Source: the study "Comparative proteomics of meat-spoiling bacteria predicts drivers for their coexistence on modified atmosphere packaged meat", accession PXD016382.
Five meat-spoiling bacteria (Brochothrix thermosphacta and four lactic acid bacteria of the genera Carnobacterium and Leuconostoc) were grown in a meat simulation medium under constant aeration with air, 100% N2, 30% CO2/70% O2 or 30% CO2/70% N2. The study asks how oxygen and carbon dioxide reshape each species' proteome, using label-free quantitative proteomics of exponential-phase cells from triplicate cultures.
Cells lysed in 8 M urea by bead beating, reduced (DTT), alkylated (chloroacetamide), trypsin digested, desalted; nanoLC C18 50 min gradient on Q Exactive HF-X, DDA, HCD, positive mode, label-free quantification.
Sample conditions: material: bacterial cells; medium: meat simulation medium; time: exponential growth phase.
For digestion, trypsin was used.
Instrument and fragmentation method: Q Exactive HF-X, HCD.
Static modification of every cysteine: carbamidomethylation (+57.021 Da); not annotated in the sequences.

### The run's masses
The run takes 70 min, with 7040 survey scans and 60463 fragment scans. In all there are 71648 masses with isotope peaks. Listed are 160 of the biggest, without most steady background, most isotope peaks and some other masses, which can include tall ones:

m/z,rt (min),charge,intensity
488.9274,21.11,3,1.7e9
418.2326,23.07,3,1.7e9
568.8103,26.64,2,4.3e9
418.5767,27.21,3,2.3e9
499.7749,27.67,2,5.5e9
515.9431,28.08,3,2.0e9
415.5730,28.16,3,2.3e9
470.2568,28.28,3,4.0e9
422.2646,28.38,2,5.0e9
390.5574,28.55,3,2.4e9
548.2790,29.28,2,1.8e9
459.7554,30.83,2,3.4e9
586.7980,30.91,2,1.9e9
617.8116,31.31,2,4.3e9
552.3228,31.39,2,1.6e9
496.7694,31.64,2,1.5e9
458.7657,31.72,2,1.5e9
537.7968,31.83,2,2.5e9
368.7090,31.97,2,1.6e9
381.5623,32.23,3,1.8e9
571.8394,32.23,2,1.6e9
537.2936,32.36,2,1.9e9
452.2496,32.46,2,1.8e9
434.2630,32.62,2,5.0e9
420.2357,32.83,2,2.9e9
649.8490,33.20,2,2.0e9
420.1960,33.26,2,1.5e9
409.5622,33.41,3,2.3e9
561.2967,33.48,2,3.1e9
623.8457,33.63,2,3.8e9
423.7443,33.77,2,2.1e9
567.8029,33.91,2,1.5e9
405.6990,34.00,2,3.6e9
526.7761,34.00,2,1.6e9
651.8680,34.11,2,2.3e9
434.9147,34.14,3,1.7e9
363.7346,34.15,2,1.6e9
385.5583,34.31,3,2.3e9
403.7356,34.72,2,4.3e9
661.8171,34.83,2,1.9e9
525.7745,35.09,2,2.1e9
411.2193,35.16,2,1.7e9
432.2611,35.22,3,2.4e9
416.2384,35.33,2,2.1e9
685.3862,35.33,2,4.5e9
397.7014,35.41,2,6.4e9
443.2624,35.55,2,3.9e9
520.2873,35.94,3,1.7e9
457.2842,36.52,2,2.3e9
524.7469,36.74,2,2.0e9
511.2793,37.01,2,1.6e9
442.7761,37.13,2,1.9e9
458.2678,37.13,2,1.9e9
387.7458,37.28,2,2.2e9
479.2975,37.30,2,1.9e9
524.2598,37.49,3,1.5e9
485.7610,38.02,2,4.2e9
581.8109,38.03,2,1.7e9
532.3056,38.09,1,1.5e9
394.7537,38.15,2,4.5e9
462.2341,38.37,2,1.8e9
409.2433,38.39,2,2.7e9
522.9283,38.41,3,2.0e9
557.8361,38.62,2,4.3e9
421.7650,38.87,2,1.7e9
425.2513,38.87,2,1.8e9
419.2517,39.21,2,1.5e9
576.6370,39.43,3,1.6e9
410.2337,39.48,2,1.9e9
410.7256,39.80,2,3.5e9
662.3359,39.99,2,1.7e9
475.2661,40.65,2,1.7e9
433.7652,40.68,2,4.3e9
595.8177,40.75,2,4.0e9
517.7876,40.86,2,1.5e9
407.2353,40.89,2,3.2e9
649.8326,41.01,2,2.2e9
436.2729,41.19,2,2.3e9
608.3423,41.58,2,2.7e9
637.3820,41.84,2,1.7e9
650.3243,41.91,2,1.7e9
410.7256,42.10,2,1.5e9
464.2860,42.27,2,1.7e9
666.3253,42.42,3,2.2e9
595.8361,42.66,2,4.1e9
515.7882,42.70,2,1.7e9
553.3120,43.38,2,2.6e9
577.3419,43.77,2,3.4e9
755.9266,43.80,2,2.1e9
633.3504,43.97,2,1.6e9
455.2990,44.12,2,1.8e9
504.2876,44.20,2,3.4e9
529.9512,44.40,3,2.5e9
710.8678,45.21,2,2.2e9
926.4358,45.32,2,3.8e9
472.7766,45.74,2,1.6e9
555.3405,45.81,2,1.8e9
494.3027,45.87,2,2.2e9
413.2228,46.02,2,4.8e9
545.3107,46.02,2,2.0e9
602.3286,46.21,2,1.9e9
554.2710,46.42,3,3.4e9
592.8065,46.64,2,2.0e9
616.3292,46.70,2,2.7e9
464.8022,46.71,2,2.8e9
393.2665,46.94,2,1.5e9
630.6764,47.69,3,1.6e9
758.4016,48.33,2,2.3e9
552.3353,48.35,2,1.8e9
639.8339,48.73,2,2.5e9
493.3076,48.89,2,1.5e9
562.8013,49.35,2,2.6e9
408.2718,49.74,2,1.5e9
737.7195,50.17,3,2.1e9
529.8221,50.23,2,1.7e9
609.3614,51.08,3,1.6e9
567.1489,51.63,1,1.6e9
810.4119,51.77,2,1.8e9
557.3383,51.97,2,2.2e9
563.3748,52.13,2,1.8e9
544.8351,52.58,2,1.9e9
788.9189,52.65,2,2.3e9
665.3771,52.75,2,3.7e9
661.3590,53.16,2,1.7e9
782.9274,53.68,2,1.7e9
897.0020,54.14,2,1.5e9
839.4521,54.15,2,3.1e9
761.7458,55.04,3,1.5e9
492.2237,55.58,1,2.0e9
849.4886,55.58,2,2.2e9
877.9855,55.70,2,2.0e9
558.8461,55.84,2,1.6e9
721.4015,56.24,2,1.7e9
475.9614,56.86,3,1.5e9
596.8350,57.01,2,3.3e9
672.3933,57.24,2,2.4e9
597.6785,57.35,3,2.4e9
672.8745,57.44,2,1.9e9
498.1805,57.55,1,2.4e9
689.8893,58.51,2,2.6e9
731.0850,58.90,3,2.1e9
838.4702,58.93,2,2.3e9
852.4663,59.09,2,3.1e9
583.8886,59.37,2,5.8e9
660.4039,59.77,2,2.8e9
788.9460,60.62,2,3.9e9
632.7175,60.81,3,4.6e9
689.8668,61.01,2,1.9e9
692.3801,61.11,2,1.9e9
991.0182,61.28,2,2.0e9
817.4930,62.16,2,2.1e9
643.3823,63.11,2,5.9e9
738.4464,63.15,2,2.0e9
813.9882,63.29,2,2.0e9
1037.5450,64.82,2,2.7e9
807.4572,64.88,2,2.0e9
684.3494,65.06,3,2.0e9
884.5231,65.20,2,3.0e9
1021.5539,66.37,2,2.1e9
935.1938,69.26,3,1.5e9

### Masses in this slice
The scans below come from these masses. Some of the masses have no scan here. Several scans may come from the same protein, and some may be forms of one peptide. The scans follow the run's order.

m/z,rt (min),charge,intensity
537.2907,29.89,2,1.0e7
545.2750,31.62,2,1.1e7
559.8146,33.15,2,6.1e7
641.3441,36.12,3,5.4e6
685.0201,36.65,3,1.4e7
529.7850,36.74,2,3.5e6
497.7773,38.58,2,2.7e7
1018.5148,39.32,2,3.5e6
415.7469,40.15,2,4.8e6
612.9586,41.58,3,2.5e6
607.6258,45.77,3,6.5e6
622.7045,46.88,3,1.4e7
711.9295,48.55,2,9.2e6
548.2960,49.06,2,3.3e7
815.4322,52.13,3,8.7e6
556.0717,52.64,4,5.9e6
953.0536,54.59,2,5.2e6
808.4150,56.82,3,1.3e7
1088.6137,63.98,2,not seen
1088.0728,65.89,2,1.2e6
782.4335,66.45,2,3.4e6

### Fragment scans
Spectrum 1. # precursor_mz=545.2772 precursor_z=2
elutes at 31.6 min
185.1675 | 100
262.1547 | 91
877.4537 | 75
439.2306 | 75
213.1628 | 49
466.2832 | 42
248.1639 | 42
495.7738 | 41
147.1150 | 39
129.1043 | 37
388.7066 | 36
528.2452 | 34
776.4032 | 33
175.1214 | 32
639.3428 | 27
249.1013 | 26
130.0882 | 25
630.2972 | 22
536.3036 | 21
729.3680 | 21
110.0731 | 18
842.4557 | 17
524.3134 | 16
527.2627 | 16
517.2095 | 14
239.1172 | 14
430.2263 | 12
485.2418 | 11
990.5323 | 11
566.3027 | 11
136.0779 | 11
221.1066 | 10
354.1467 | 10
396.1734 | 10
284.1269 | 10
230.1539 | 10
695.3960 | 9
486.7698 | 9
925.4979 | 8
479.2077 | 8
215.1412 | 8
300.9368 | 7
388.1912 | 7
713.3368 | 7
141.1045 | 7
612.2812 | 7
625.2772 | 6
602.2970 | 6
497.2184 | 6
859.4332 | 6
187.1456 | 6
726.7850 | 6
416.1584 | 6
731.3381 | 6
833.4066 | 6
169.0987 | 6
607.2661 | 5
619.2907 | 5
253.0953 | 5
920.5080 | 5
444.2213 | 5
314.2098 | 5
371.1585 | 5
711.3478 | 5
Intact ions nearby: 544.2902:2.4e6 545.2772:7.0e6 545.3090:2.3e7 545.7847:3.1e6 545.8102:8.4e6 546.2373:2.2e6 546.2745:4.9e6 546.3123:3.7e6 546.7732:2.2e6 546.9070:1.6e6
Leading candidate: no reliable match

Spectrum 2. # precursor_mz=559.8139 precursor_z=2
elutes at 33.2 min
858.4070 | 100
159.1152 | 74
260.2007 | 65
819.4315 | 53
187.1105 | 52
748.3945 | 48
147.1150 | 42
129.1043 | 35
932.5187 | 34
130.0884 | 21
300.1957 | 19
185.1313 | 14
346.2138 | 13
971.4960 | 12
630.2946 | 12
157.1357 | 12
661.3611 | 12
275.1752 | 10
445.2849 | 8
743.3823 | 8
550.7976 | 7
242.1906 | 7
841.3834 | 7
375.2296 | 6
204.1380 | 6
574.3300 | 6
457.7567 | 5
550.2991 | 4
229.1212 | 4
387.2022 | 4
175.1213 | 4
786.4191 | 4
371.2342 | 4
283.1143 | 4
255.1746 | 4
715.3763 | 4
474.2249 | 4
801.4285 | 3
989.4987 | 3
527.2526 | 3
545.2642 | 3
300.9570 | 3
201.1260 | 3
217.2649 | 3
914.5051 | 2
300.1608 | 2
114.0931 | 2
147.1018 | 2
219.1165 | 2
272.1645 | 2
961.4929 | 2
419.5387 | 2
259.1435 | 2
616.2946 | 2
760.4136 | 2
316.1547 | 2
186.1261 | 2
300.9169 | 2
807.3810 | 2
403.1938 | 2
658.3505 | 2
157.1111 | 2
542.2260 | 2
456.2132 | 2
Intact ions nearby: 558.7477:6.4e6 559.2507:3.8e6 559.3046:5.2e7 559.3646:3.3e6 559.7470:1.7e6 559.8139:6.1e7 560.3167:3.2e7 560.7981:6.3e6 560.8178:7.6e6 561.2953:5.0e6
Leading candidate: SVIASSEVAAGK (confidence 99%)
Protein: NlpC/P60 domain-containing protein (CNY62_07085, A0A291BYC1)
Fragment matches:
ion	m/z
y1-H2O+	129.1043
y1-NH3+	130.0884
y1+	147.1150
internal IA-CO	157.1357
a2+	159.1152
internal IA	185.1313
y2-H2O+	186.1261
b2+	187.1105
internal EV-CO	201.1260
y2+	204.1380
internal EV	229.1212
internal IAS	272.1645
y3+	275.1752
internal EVA	300.1608
b3+	300.1957
internal SEV	316.1547
y4+	346.2138
b4+	371.2342
y5+	445.2849
y10-H2O++	457.7567
y6+	574.3300
y7+	661.3611
y8+	748.3945
y9-H2O+	801.4285
y9+	819.4315
y10-H2O+	914.5051
y10+	932.5187

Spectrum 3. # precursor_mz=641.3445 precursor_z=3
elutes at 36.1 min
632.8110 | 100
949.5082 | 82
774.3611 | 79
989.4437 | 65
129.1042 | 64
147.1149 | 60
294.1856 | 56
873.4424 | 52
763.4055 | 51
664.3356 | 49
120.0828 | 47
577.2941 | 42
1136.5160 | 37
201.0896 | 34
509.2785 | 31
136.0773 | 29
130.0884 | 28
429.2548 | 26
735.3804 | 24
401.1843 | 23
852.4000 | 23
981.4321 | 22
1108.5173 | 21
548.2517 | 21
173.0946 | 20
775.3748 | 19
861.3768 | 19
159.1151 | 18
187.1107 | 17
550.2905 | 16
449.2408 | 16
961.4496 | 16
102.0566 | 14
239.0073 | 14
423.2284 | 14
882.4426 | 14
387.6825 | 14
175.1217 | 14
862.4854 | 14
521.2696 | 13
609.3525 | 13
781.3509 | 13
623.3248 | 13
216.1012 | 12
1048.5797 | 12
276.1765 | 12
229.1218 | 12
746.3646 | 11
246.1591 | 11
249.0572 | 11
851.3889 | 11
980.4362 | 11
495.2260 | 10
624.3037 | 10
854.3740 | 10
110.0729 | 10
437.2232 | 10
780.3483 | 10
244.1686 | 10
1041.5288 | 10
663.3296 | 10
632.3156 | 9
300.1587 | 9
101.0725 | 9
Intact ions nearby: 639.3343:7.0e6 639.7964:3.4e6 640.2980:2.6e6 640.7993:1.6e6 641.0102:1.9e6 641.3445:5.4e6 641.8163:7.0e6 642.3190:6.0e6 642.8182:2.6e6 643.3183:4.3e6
Leading candidate: AETKTENVVSVVNTSTNK at M+1 (confidence 99%)
Protein: NlpC/P60 domain-containing protein (CNY62_07085, A0A291BYC1)
Fragment matches:
ion	m/z
imm. E	102.0566
y1-H2O+	129.1042
y1-NH3+	130.0884
y1+	147.1149
a2+	173.0946
b2+	201.0896
y8-NH3++	423.2284
b8++	437.2232
y4+	449.2408
b10-H2O++	521.2696
y5+	550.2905
y6+	664.3356
y7+	763.4055
b8+	873.4424
y9+	949.5082
b10-H2O+	1041.5288
y10+	1048.5797

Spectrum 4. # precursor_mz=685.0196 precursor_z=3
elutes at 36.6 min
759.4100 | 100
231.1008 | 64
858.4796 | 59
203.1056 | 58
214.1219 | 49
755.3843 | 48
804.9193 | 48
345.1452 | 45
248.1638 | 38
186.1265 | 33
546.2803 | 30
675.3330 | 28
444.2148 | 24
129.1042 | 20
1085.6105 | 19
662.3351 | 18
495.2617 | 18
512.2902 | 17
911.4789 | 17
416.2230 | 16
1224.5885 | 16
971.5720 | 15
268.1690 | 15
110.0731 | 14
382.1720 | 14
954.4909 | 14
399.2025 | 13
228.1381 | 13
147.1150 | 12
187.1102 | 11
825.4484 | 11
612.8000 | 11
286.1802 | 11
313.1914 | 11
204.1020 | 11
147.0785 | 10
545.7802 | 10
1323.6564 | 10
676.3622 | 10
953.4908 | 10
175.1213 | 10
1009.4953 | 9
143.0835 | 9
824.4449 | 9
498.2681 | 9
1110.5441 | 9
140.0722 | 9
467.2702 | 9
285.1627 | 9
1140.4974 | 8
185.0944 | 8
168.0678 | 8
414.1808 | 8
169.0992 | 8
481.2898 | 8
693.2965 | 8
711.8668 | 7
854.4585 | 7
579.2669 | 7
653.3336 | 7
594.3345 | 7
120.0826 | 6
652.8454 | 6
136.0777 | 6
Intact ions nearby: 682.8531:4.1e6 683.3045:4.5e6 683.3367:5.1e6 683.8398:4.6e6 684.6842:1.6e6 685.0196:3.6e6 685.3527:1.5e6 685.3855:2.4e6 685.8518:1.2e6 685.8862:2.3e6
Leading candidate: TENVVSVVNTSTNKTDDTK at M+1 (confidence 99%)
Protein: NlpC/P60 domain-containing protein (CNY62_07085, A0A291BYC1)
Fragment matches:
ion	m/z
y1-H2O+	129.1042
y1+	147.1150
a2+	203.1056
b2+	231.1008
y2+	248.1638
internal VVS-H2O	268.1690
internal VVS	286.1802
internal NVV	313.1914
b3+	345.1452
a4+	416.2230
b4+	444.2148
y5+	579.2669
y11++	612.8000
y12-H2O++	653.3336
y12++	662.3351
y13++	711.8668
y14++	755.3843
y15++	804.9193
y16++	854.4585
y17++	911.4789
y9+	1009.4953
y10+	1110.5441
y11+	1224.5885
y12+	1323.6564

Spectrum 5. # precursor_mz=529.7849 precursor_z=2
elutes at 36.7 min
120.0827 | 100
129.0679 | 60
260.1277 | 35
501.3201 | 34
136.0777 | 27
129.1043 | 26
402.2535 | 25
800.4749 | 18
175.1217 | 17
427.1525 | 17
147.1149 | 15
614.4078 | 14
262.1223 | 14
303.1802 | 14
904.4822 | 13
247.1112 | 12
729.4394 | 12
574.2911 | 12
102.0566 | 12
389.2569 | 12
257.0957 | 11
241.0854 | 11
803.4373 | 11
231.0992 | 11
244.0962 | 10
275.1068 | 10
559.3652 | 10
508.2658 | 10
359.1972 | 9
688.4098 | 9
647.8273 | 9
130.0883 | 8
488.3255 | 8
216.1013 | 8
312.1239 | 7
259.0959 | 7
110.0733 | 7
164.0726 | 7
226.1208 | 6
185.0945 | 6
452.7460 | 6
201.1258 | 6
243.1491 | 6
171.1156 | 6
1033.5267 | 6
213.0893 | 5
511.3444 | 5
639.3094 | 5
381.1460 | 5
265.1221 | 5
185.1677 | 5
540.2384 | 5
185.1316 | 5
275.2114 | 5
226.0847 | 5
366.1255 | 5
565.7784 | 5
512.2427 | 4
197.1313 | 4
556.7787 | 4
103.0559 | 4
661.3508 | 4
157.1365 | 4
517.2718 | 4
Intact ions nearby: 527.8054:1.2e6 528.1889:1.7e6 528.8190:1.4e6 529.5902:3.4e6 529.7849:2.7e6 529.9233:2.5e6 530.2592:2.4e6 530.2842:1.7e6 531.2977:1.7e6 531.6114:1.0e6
Leading candidate: EEADIVVGAR (confidence 99%)
Protein: Replication restart protein PriA (priA, A0A1D2LDI7)
Fragment matches:
ion	m/z
a1+	102.0566
y1+	175.1217
a2+	231.0992
b2-H2O+	241.0854
b2+	259.0959
y3+	303.1802
b3-H2O+	312.1239
y4+	402.2535
b4-H2O+	427.1525
y5+	501.3201
b5-H2O+	540.2384
y6+	614.4078
b6-H2O+	639.3094
y7+	729.4394
y8+	800.4749

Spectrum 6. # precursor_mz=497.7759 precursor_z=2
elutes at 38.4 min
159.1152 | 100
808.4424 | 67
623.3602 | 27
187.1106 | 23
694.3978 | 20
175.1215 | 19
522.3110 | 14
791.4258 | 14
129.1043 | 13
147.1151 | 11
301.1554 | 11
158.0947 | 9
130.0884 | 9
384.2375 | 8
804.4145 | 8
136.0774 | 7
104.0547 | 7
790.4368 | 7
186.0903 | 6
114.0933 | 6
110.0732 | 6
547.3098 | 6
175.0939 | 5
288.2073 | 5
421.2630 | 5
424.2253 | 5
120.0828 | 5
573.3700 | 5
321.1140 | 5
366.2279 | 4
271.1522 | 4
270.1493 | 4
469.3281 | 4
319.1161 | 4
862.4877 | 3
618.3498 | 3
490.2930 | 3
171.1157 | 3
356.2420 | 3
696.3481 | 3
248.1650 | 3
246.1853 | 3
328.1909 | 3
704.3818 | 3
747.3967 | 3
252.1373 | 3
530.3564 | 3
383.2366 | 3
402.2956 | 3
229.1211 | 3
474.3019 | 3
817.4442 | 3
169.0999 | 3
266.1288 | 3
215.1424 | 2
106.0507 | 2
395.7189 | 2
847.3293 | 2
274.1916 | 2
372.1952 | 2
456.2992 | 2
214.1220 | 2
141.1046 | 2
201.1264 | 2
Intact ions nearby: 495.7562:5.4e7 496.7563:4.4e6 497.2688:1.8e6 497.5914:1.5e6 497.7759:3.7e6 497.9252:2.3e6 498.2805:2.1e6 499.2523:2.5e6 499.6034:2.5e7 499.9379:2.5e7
Leading candidate: SVNATTFVR (confidence 99%)
Protein: Phosphopantetheine adenylyltransferase (coaD, A0A291C119)
Fragment matches:
ion	m/z
imm. F	120.0828
y1-NH3+	158.0947
a2+	159.1152
b2-H2O+	169.0999
y1+	175.1215
internal NA	186.0903
b2+	187.1106
internal VN	214.1220
y2+	274.1916
b3+	301.1554
b4+	372.1952
y7-H2O++	395.7189
y3+	421.2630
y4+	522.3110
y5+	623.3602
y6+	694.3978
y7-H2O+	790.4368
y7+	808.4424

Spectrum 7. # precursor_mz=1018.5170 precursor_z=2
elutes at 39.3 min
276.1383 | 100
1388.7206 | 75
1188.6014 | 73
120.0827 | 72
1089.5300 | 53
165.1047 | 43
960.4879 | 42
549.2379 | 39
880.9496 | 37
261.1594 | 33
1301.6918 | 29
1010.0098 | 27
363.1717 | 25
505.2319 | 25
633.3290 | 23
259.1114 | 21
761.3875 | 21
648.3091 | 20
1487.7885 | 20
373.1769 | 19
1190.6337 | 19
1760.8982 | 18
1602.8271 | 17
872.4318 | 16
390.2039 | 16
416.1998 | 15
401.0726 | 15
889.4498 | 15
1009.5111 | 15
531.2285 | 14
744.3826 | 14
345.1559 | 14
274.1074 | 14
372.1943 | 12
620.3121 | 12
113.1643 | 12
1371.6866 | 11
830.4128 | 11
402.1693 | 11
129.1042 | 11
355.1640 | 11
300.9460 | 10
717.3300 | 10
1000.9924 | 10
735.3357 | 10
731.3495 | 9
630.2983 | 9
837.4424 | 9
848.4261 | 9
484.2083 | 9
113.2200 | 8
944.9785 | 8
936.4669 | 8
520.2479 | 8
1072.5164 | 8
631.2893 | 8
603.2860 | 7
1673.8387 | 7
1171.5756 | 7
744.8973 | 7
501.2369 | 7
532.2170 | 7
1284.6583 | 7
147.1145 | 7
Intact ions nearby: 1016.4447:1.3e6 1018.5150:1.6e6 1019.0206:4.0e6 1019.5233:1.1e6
Leading candidate: FQSADVSIVEAQQKDENK (confidence 99%)
Protein: NlpC/P60 domain-containing protein (CNY62_07085, A0A291BYC1)
Fragment matches:
ion	m/z
imm. F	120.0827
y1-H2O+	129.1042
y1+	147.1145
b2-NH3+	259.1114
y2+	261.1594
internal SAD	274.1074
b2+	276.1383
b3+	363.1717
y3-H2O+	372.1943
y3-NH3+	373.1769
y3+	390.2039
internal QSAD	402.1693
b4-H2O+	416.1998
internal QKDE	501.2369
y4+	505.2319
b5-H2O+	531.2285
b5+	549.2379
a6+	620.3121
b6-H2O+	630.2983
y5+	633.3290
b6+	648.3091
b7-H2O+	717.3300
b7+	735.3357
y6+	761.3875
b8-H2O+	830.4128
b8+	848.4261
y16-NH3++	872.4318
y16++	880.9496
y7+	889.4498
y17-NH3++	936.4669
y17++	944.9785
y8+	960.4879
parent-H2O++	1009.5111
parent-NH3++	1010.0098
y9+	1089.5300
y10-NH3+	1171.5756
y10+	1188.6014
y11-NH3+	1284.6583
y11+	1301.6918
y12-NH3+	1371.6866
y12+	1388.7206
y13+	1487.7885
y14+	1602.8271
y16+	1760.8982

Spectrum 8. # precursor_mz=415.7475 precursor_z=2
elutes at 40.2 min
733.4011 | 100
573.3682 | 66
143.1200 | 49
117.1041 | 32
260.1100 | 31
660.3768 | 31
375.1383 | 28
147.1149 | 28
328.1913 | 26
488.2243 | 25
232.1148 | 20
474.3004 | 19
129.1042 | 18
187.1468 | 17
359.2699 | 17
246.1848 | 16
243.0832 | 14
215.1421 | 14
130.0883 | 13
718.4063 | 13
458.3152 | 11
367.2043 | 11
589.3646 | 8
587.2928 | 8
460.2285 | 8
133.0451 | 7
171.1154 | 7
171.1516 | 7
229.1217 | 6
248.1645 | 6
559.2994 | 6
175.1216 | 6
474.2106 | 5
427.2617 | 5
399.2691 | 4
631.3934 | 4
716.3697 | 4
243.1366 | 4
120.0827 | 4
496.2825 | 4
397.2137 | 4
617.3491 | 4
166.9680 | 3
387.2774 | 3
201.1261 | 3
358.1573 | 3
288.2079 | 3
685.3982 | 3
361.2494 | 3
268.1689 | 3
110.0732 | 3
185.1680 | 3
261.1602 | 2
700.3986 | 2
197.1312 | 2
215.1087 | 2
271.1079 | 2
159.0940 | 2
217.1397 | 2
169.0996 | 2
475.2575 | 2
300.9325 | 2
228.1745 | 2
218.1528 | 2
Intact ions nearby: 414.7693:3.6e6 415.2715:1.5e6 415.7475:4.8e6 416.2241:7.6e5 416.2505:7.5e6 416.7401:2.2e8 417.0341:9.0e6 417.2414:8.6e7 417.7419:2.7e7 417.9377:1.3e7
Leading candidate: GISDAVLR (confidence 75%); or another sequence or form (confidence 25%)
Protein: Replication restart protein PriA (priA, A0A1D2LDI7), if the peptide is right
Fragment matches:
ion	m/z
a2+	143.1200
b2+	171.1154
y1+	175.1216
y2+	288.2079
y3+	387.2774
y4+	458.3152
y6+	660.3768
Likely also present: VCVDLVK (2+), giving y1+ 147.1149, y2+ 246.1848, b2+ 260.1100, y3+ 359.2699, b4+ 474.2106, y4+ 474.3004, y5+ 573.3682, b5+ 587.2928, y6+ 733.4011

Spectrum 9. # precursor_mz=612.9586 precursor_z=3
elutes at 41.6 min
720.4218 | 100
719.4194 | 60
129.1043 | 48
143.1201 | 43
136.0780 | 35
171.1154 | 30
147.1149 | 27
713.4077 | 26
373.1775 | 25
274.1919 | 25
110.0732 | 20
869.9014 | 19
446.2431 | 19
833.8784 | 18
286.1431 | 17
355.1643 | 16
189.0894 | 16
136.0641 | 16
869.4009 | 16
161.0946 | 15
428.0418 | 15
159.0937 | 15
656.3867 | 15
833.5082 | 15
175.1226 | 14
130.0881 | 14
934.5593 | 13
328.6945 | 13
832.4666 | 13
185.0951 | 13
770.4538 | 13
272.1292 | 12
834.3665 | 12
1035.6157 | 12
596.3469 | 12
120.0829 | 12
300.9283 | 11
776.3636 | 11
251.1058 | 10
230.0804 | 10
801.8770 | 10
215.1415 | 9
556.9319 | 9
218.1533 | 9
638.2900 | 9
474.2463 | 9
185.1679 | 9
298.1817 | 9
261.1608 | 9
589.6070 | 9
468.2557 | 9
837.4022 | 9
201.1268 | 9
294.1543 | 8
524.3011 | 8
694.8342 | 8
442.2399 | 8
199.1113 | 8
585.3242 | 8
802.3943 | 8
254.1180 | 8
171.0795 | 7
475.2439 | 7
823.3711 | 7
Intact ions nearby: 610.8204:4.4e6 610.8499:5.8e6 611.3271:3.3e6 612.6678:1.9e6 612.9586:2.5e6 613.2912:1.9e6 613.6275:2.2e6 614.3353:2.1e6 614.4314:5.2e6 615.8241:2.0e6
Leading candidate: VADYITDHVDEDGIM(ox)K (confidence 90%)
Protein: Cof-type HAD-IIB family hydrolase (ykrA, A0A1D2LTI8)
Fragment matches:
ion	m/z
imm. H	110.0732
y1-H2O+	129.1043
y1-NH3+	130.0881
imm. Y	136.0780
a2+	143.1201
y1+	147.1149
b2+	171.1154
b3+	286.1431
y2+	294.1543
y11++	638.2900
y12++	694.8342
y13++	776.3636
y14-CH4SO++	801.8770
y7+	823.3711
y14++	833.8784
y15-CH4SO++	837.4022
y15++	869.4009
y15++ isotope	869.9014

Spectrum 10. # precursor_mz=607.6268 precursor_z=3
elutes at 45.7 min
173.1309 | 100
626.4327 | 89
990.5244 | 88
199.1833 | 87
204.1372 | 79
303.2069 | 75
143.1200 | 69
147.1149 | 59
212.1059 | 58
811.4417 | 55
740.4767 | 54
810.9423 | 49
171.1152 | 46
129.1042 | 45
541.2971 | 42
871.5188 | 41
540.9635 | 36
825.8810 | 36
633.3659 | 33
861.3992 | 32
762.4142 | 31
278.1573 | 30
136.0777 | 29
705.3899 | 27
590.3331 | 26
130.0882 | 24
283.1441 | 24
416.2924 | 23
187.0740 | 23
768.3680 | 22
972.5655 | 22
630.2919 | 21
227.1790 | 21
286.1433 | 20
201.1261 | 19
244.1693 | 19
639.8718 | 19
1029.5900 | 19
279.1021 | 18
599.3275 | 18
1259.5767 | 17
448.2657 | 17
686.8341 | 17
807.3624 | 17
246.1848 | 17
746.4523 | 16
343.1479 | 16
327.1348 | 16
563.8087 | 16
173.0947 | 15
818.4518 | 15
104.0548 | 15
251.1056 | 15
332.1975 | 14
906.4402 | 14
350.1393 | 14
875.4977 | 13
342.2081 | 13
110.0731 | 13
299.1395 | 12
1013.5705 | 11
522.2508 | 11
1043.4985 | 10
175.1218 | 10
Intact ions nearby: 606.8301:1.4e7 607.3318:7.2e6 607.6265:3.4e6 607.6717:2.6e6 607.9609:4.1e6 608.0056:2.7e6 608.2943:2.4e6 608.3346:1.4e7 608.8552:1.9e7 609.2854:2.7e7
Relative to scan 9, this peptide measures about 16.00 Da lighter. Shared peaks include that scan's b2+, b3+ and y1+. Shifted by that mass, divided by the ion's charge: scan 9's y2+ to 278.1573, y7+ to 807.3624, y11++ to 630.2919, y12++ to 686.8341, y13++ to 768.3680.
Leading candidate: VADYITDHVDEDGIMK (confidence 99%)
Protein: Cof-type HAD-IIB family hydrolase (ykrA, A0A1D2LTI8)
Fragment matches:
ion	m/z
imm. M	104.0548
imm. H	110.0731
y1-H2O+	129.1042
y1-NH3+	130.0882
imm. Y	136.0777
a2+	143.1200
y1+	147.1149
b2+	171.1152
y2+	278.1573
b3+	286.1433
internal ADY	350.1393
y4+	448.2657
y9++	522.2508
y11++	630.2919
y12++	686.8341
y13++	768.3680
y7+	807.3624
y14++	825.8810
y15++	861.3992
y8+	906.4402
y9+	1043.4985
y11+	1259.5767

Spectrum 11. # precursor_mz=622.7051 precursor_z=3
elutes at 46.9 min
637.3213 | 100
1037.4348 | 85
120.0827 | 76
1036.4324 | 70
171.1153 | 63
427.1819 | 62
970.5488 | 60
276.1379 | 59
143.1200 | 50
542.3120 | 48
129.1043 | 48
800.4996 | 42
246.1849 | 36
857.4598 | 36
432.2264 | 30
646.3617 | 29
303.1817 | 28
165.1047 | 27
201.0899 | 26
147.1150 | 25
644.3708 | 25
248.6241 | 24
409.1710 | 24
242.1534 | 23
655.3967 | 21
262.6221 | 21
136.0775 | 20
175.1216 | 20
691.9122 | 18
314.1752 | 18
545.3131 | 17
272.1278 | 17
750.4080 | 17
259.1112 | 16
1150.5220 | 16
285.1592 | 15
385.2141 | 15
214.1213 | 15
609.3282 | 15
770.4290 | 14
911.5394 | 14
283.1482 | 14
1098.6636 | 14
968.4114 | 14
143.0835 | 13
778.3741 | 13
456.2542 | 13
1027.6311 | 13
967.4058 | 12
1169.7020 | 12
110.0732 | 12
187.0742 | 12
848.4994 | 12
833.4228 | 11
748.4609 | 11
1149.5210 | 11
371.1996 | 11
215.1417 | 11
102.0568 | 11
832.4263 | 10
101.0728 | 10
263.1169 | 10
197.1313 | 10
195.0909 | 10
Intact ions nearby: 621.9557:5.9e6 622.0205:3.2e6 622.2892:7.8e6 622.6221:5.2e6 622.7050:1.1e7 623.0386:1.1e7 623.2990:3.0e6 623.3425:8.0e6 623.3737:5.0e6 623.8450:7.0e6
Leading candidate: VAAELAAAAAVQPIKTDVK (confidence 99%)
Protein: NlpC/P60 domain-containing protein (CNY62_07085, A0A291BYC1)
Fragment matches:
ion	m/z
imm. Q	101.0728
imm. E	102.0568
y1-H2O+	129.1043
a2+	143.1200
y1+	147.1150
b2+	171.1153
internal AAA	214.1213
b3+	242.1534
y2+	246.1849
internal AAE	272.1278
internal AAAA	285.1592
internal AEL	314.1752
b4+	371.1996
internal AAEL	385.2141
y14++	691.9122
y15++	748.4609
y7+	800.4996
y17++	848.4994
y8-NH3+	911.5394
y9+	1027.6311
y10+	1098.6636
y11+	1169.7020
Likely also present: FQLSDIPAAQR (2+), giving y1+ 175.1216, b2+ 276.1379, y2+ 303.1817, y5+ 542.3120, y6+ 655.3967, y7+ 770.4290, y8+ 857.4598, y9+ 970.5488

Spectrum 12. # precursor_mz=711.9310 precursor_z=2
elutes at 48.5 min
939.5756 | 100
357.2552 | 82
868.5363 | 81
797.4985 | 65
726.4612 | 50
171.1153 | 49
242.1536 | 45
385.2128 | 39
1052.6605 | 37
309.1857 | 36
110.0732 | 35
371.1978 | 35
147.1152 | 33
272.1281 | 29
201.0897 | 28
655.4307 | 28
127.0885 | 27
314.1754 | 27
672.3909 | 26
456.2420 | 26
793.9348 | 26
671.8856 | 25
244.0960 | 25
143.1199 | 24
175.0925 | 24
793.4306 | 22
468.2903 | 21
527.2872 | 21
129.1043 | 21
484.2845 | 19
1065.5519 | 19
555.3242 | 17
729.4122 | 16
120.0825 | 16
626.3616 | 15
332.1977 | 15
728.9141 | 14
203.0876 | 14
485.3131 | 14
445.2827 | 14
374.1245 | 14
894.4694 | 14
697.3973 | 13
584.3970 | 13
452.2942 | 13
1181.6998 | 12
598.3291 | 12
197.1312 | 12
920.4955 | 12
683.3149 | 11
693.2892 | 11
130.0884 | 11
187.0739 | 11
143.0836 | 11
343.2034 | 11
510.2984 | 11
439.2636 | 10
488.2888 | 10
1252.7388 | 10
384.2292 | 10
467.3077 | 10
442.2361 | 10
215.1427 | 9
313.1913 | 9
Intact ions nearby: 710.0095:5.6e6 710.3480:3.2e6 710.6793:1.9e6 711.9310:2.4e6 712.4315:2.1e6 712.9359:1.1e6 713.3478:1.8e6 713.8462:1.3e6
Against scan 11, the neutral mass is about 443.25 Da lighter. Recurring here: that scan's b2+, b3+, b4+ and y1+. Moved by the same mass: scan 11's y7+ to 357.2552 (y3+ here), y11+ to 726.4612 (y7+ here).
Leading candidate: VAAELAAAAAVQPIK (confidence 99%)
Protein: NlpC/P60 domain-containing protein (CNY62_07085, A0A291BYC1)
Fragment matches:
ion	m/z
y1-H2O+	129.1043
y1-NH3+	130.0884
internal AA	143.0836
a2+	143.1199
y1+	147.1152
b2+	171.1153
internal AE	201.0897
b3+	242.1536
internal AAE	272.1281
internal AAAV	313.1913
internal AEL	314.1754
a4+	343.2034
y3+	357.2552
b4+	371.1978
internal AAEL	385.2128
y4-H2O+	467.3077
y4-NH3+	468.2903
b5+	484.2845
y4+	485.3131
b6+	555.3242
b7+	626.3616
b8+	697.3973
y7+	726.4612
y8+	797.4985
y9+	868.5363
y10+	939.5756
y11+	1052.6605
y12+	1181.6998
y13+	1252.7388

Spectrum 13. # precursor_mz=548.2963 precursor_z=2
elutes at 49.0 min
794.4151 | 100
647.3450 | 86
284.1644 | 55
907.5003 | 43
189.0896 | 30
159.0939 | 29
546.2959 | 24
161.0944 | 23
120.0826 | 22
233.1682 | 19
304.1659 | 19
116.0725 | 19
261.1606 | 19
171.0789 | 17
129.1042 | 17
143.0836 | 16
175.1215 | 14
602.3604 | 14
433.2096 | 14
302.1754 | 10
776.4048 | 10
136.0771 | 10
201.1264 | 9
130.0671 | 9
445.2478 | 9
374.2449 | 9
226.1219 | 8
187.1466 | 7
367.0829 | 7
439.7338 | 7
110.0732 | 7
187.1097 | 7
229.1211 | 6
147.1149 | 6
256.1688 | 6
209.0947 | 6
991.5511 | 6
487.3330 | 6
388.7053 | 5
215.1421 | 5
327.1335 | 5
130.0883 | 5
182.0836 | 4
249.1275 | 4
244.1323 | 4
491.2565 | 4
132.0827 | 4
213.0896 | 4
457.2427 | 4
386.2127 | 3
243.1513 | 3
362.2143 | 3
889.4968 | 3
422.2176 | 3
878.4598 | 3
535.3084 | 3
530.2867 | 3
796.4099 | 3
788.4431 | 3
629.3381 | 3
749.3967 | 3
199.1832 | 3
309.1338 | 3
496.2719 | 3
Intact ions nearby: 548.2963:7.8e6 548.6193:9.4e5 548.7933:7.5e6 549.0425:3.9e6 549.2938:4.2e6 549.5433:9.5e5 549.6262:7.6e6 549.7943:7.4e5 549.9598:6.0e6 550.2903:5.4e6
Leading candidate: STLFTLEER (confidence 99%)
Protein: Phosphopantetheine adenylyltransferase (coaD, A0A291C119)
Fragment matches:
ion	m/z
imm. F	120.0826
a2+	161.0944
b2-H2O+	171.0789
y1+	175.1215
internal TL-CO	187.1466
b2+	189.0896
internal TL	215.1421
internal FT	249.1275
b3-H2O+	284.1644
b3+	302.1754
y2+	304.1659
internal TLF	362.2143
y6-H2O++	388.7053
y3+	433.2096
y7-H2O++	445.2478
internal FTLE	491.2565
y4+	546.2959
y5-H2O+	629.3381
y5+	647.3450
y6-H2O+	776.4048
y6+	794.4151
y7-H2O+	889.4968
y7+	907.5003
Likely also present: NKDVIGNHIPDNSWDILNK (4+), giving y1+ 147.1149, y2+ 261.1606, y3+ 374.2449, y4+ 487.3330, y5+ 602.3604, y6+ 788.4431, b8+ 878.4598, b9+ 991.5511

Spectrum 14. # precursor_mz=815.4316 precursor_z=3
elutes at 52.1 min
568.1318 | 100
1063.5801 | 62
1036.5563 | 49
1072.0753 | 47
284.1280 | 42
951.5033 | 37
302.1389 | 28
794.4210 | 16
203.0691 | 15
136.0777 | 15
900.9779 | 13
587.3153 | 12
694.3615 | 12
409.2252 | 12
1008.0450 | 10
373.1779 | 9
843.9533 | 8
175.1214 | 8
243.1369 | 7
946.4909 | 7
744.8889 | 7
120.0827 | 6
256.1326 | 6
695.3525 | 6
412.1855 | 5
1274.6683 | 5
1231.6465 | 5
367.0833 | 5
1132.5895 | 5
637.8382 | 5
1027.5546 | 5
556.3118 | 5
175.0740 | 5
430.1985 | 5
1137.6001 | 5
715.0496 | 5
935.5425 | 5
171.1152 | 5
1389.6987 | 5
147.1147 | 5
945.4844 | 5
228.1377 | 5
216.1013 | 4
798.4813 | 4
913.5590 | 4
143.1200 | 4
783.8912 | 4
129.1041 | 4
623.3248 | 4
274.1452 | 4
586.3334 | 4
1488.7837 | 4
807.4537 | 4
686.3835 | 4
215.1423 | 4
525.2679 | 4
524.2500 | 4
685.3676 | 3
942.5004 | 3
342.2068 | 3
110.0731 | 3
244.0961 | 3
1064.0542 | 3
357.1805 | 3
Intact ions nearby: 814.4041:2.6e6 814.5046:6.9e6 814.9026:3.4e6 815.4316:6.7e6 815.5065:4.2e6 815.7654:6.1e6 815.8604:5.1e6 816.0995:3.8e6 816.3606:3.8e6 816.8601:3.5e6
Leading candidate: DSVAGLTNVVVDHSDKLAVDYAR (confidence 99%)
Protein: Phosphopantetheine adenylyltransferase (coaD, A0A291C119)
Fragment matches:
ion	m/z
imm. H	110.0731
imm. Y	136.0777
internal VA-CO	143.1200
internal VA	171.1152
a2+	175.0740
y1+	175.1214
b2+	203.0691
internal LT	215.1423
internal TN	216.1013
internal VAG	228.1377
a3+	274.1452
b3-H2O+	284.1280
b3+	302.1389
b4+	373.1779
y3+	409.2252
b5-H2O+	412.1855
b5+	430.1985
y4+	524.2500
y5+	623.3248
y11++	637.8382
y6+	694.3615
y12++	695.3525
y20+++	715.0496
y13++	744.8889
y14++	794.4210
y7+	807.4537
y15++	843.9533
y16++	900.9779
y8+	935.5425
y17-H2O++	942.5004
y17++	951.5033
y18++	1008.0450
y19-H2O++	1027.5546
y19++	1036.5563
y20++	1072.0753
y10+	1137.6001
y11+	1274.6683
y12+	1389.6987

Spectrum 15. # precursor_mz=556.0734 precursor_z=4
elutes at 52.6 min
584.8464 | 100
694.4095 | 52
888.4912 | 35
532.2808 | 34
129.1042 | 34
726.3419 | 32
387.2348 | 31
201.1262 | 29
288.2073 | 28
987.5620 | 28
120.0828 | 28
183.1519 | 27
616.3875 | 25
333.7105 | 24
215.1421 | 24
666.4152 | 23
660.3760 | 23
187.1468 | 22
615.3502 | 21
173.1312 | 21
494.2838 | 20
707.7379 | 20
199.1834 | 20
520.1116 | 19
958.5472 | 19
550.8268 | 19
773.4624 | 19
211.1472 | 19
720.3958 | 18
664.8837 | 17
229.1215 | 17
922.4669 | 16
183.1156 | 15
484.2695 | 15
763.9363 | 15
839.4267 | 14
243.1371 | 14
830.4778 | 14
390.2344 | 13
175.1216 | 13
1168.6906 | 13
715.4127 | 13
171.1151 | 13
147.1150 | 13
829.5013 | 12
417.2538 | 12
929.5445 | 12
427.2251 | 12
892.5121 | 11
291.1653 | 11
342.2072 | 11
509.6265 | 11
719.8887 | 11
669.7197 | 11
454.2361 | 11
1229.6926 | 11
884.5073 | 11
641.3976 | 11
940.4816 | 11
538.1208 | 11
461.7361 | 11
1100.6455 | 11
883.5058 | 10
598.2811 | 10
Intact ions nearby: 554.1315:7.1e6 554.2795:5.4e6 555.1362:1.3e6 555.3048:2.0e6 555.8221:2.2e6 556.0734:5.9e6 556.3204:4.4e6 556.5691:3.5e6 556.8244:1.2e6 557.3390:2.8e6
Leading candidate: VNNRPLPTVEIVDLKDELR at M+1 (confidence 99%)
Protein: Replication restart protein PriA (priA, A0A1D2LDI7)
Fragment matches:
ion	m/z
y1+	175.1216
y2+	288.2073
b5++	291.1653
internal VEI	342.2072
y6++	387.2348
y3+	417.2538
internal PTVE	427.2251
b4+	484.2695
y8++	494.2838
y13+++	509.6265
y4+	532.2808
y9++	550.8268
y10++	615.3502
y5+	660.3760
y11++	664.8837
a6+	666.4152
y17+++	669.7197
b6+	694.4095
y18+++	707.7379
y12++	715.4127
y13++	763.9363
y6+	773.4624
y7+	888.4912
b8+	892.5121
y8+	987.5620
y9+	1100.6455
y10+	1229.6926

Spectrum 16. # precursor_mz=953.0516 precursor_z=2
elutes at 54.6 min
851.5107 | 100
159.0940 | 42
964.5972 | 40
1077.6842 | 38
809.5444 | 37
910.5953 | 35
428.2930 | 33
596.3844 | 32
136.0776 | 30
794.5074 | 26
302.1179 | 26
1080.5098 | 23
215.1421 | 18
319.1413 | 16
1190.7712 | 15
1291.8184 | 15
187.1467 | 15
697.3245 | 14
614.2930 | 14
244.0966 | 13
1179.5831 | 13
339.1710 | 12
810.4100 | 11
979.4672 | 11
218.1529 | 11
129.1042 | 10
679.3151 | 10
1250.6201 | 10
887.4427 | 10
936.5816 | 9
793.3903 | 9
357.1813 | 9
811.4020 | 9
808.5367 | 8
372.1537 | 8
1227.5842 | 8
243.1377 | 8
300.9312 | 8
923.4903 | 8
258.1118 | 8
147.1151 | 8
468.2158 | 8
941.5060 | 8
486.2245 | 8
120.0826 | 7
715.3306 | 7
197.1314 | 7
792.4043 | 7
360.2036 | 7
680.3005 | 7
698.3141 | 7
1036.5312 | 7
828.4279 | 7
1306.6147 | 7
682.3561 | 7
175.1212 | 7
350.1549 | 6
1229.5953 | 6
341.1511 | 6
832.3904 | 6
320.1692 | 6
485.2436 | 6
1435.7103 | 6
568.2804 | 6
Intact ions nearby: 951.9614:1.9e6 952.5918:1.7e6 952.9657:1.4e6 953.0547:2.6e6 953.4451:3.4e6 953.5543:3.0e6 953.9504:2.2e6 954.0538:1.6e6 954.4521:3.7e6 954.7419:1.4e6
Leading candidate: ELNEQTILLGPTPAPIAK (confidence 99%)
Protein: Replication restart protein PriA (priA, A0A1D2LDI7)
Fragment matches:
ion	m/z
y1-H2O+	129.1042
y1+	147.1151
a2+	215.1421
y2+	218.1529
b2+	243.1377
internal NE	244.0966
internal EQ	258.1118
b3-H2O+	339.1710
b3+	357.1813
internal NEQ	372.1537
y4+	428.2930
b4-H2O+	468.2158
internal LNEQ	485.2436
b4+	486.2245
y6+	596.3844
b5+	614.2930
b6-H2O+	697.3245
b6-NH3+	698.3141
b6+	715.3306
b7-H2O+	810.4100
b7-NH3+	811.4020
b7+	828.4279
y9+	851.5107
b8-H2O+	923.4903
b8+	941.5060
y10+	964.5972
y11+	1077.6842
y12+	1190.7712
y13+	1291.8184

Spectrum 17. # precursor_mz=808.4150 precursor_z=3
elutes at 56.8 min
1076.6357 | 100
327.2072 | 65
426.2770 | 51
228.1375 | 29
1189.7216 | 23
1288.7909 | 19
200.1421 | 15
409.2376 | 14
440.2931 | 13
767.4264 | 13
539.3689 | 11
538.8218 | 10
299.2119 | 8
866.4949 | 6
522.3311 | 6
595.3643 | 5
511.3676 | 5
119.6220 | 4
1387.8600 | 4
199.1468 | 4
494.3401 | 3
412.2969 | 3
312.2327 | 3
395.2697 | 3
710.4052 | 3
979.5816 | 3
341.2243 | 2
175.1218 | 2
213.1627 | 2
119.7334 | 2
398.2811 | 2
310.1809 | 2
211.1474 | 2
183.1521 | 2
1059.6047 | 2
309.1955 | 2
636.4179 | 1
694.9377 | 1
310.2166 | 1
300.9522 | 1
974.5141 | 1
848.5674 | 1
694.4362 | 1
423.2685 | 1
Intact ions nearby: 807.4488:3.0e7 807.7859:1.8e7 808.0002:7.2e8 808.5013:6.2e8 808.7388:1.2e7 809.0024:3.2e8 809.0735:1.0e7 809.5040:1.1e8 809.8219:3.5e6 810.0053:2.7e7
Leading candidate: unassigned

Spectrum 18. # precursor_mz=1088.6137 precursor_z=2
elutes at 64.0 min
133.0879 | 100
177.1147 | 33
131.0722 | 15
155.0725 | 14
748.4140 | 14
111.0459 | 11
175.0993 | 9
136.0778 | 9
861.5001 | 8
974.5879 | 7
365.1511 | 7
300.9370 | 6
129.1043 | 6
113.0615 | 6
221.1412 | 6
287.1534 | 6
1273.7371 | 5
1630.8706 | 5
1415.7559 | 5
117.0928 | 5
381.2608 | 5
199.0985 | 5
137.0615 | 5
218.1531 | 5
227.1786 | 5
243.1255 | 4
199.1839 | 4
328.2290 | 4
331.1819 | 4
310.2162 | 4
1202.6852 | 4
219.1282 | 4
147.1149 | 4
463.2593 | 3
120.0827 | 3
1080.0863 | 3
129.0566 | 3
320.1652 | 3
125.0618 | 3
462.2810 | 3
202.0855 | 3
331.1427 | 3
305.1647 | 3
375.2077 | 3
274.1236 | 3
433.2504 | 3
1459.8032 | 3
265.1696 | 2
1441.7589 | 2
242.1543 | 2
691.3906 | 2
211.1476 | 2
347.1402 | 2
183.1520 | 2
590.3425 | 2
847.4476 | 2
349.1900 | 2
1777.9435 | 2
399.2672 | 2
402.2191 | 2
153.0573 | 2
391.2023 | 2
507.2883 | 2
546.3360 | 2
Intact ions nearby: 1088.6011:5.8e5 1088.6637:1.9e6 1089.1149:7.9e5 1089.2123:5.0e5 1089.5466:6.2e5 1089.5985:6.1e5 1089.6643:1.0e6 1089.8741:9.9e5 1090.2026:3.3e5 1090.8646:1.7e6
Leading candidate: LLTAFGNGEADILLGTQMIAK (confidence 90%)
Protein: Replication restart protein PriA (priA, A0A1D2LDI7)
Fragment matches:
ion	m/z
imm. F	120.0827
y1-H2O+	129.1043
y1+	147.1149
a2+	199.1839
y2+	218.1531
b2+	227.1786
b3-H2O+	310.2162
internal TAF	320.1652
b3+	328.2290
b4+	399.2672
internal LTAF	433.2504
y4+	462.2810
b5+	546.3360
y5+	590.3425
y6+	691.3906
y7+	748.4140
y8+	861.5001
y9+	974.5879
parent-NH3++	1080.0863
y12+	1273.7371
y14+	1459.8032
y16+	1630.8706
y17+	1777.9435

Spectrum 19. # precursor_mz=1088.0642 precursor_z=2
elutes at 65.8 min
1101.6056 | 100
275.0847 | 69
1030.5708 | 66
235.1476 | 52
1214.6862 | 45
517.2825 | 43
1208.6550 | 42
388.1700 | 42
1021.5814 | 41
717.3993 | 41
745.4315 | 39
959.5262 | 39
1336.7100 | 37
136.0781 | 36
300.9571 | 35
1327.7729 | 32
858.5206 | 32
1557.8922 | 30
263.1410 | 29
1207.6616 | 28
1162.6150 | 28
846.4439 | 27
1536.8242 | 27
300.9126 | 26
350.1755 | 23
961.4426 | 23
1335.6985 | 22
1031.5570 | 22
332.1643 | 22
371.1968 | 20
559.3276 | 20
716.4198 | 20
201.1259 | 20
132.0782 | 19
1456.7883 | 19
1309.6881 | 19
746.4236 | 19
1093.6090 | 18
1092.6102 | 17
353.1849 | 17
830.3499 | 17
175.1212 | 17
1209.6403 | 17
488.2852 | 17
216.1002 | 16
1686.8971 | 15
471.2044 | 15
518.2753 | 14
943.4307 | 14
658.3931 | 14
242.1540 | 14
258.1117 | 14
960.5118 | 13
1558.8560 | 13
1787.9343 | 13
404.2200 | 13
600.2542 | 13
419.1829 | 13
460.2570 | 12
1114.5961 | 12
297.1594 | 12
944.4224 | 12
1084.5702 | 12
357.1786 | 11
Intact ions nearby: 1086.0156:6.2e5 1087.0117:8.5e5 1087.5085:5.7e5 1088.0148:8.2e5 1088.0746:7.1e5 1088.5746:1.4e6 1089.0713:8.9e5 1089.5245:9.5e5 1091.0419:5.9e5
Leading candidate: NCLTETELIAALESLGNQAK (confidence 99%)
Protein: a variant or close relative of Replication restart protein PriA (priA, A0A1D2LDI7)
Fragment matches:
ion	m/z
y2-NH3+	201.1259
b2+	275.0847
b3+	388.1700
y4+	460.2570
b4-H2O+	471.2044
y5+	517.2825
b5-H2O+	600.2542
y7+	717.3993
b7-H2O+	830.3499
y8+	846.4439
b8-H2O+	943.4307
b8-NH3+	944.4224
y9+	959.5262
b8+	961.4426
y10+	1030.5708
y11-NH3+	1084.5702
y11+	1101.6056
y12+	1214.6862
y13+	1327.7729
y16+	1686.8971

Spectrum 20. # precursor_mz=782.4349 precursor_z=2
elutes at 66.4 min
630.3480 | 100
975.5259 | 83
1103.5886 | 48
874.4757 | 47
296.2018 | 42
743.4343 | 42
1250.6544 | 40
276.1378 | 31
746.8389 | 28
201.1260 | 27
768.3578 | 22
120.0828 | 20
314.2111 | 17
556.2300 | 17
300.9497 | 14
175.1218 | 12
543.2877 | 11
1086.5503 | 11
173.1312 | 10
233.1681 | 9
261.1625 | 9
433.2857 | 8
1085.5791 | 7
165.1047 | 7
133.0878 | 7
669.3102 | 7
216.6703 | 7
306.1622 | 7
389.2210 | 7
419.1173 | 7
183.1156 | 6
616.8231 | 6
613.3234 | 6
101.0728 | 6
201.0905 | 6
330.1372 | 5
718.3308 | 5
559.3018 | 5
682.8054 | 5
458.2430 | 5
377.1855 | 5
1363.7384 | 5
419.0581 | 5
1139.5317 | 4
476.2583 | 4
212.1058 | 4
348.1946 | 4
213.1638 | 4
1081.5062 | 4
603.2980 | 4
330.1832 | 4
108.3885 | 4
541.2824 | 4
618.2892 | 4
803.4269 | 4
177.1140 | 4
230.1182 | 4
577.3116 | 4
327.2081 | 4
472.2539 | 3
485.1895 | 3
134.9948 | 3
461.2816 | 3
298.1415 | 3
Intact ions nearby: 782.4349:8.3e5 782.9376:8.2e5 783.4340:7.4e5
Leading candidate: ISIFQTMLPNLMR (confidence 99%)
Protein: Replication restart protein PriA (priA, A0A1D2LDI7)
Fragment matches:
ion	m/z
imm. Q	101.0728
imm. F	120.0828
a2+	173.1312
y1+	175.1218
b2-H2O+	183.1156
b2+	201.1260
internal PN	212.1058
internal QT	230.1182
internal IF-CO	233.1681
internal IF	261.1625
internal FQ	276.1378
b3-H2O+	296.2018
y2+	306.1622
b3+	314.2111
internal SIF-H2O	330.1832
internal SIF	348.1946
internal FQT	377.1855
internal IFQ	389.2210
a4+	433.2857
b4+	461.2816
internal SIFQ	476.2583
y9-H2O++	543.2877
y5-NH3+	613.3234
y10-H2O++	616.8231
y5+	630.3480
y6+	743.4343
b7-H2O+	803.4269
y7+	874.4757
y8+	975.5259
y9-H2O+	1085.5791
y9-NH3+	1086.5503
y9+	1103.5886
y10+	1250.6544
y11+	1363.7384

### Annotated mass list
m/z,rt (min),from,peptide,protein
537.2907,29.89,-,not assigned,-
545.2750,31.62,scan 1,not assigned,-
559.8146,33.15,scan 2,SVIASSEVAAGK,NlpC/P60 domain-containing protein (A0A291BYC1)
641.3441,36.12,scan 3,AETKTENVVSVVNTSTNK at M+1,NlpC/P60 domain-containing protein (A0A291BYC1)
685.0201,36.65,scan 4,TENVVSVVNTSTNKTDDTK at M+1,NlpC/P60 domain-containing protein (A0A291BYC1)
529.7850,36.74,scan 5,EEADIVVGAR,priA
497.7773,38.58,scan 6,SVNATTFVR,coaD
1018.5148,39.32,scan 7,FQSADVSIVEAQQKDENK,NlpC/P60 domain-containing protein (A0A291BYC1)
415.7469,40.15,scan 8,GISDAVLR (uncertain),"priA, if the peptide is right"
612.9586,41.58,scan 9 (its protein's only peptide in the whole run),VADYITDHVDEDGIM(ox)K,ykrA (rests on one peptide)
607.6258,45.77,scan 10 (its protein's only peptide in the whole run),VADYITDHVDEDGIMK,ykrA (rests on one peptide)
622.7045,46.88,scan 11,VAAELAAAAAVQPIKTDVK,NlpC/P60 domain-containing protein (A0A291BYC1)
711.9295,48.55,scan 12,VAAELAAAAAVQPIK,NlpC/P60 domain-containing protein (A0A291BYC1)
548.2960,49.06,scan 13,STLFTLEER,coaD
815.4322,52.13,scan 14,DSVAGLTNVVVDHSDKLAVDYAR,coaD
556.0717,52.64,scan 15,VNNRPLPTVEIVDLKDELR at M+1,priA
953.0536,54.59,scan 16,ELNEQTILLGPTPAPIAK,priA
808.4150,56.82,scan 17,not assigned,-
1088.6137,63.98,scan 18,LLTAFGNGEADILLGTQMIAK,priA
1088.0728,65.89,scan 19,NCLTETELIAALESLGNQAK,a variant or close relative of priA
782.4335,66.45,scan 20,ISIFQTMLPNLMR,priA

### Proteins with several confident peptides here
- Scans 2, 3, 4, 7, 11 and 12: 6 peptides of NlpC/P60 domain-containing protein (CNY62_07085, A0A291BYC1). These scans cover residues 145-162, 179-190, 218-236 and 251-273 of its 409 residues.
- Scans 5, 15, 16, 18, 19 and 20: 6 peptides of Replication restart protein PriA (priA, A0A1D2LDI7) or of its close relatives. Scan 8 may belong here too.
- Scans 6, 13 and 14: 3 peptides of Phosphopantetheine adenylyltransferase (coaD, A0A291C119). These scans cover residues 44-52 and 58-89 of its 164 residues.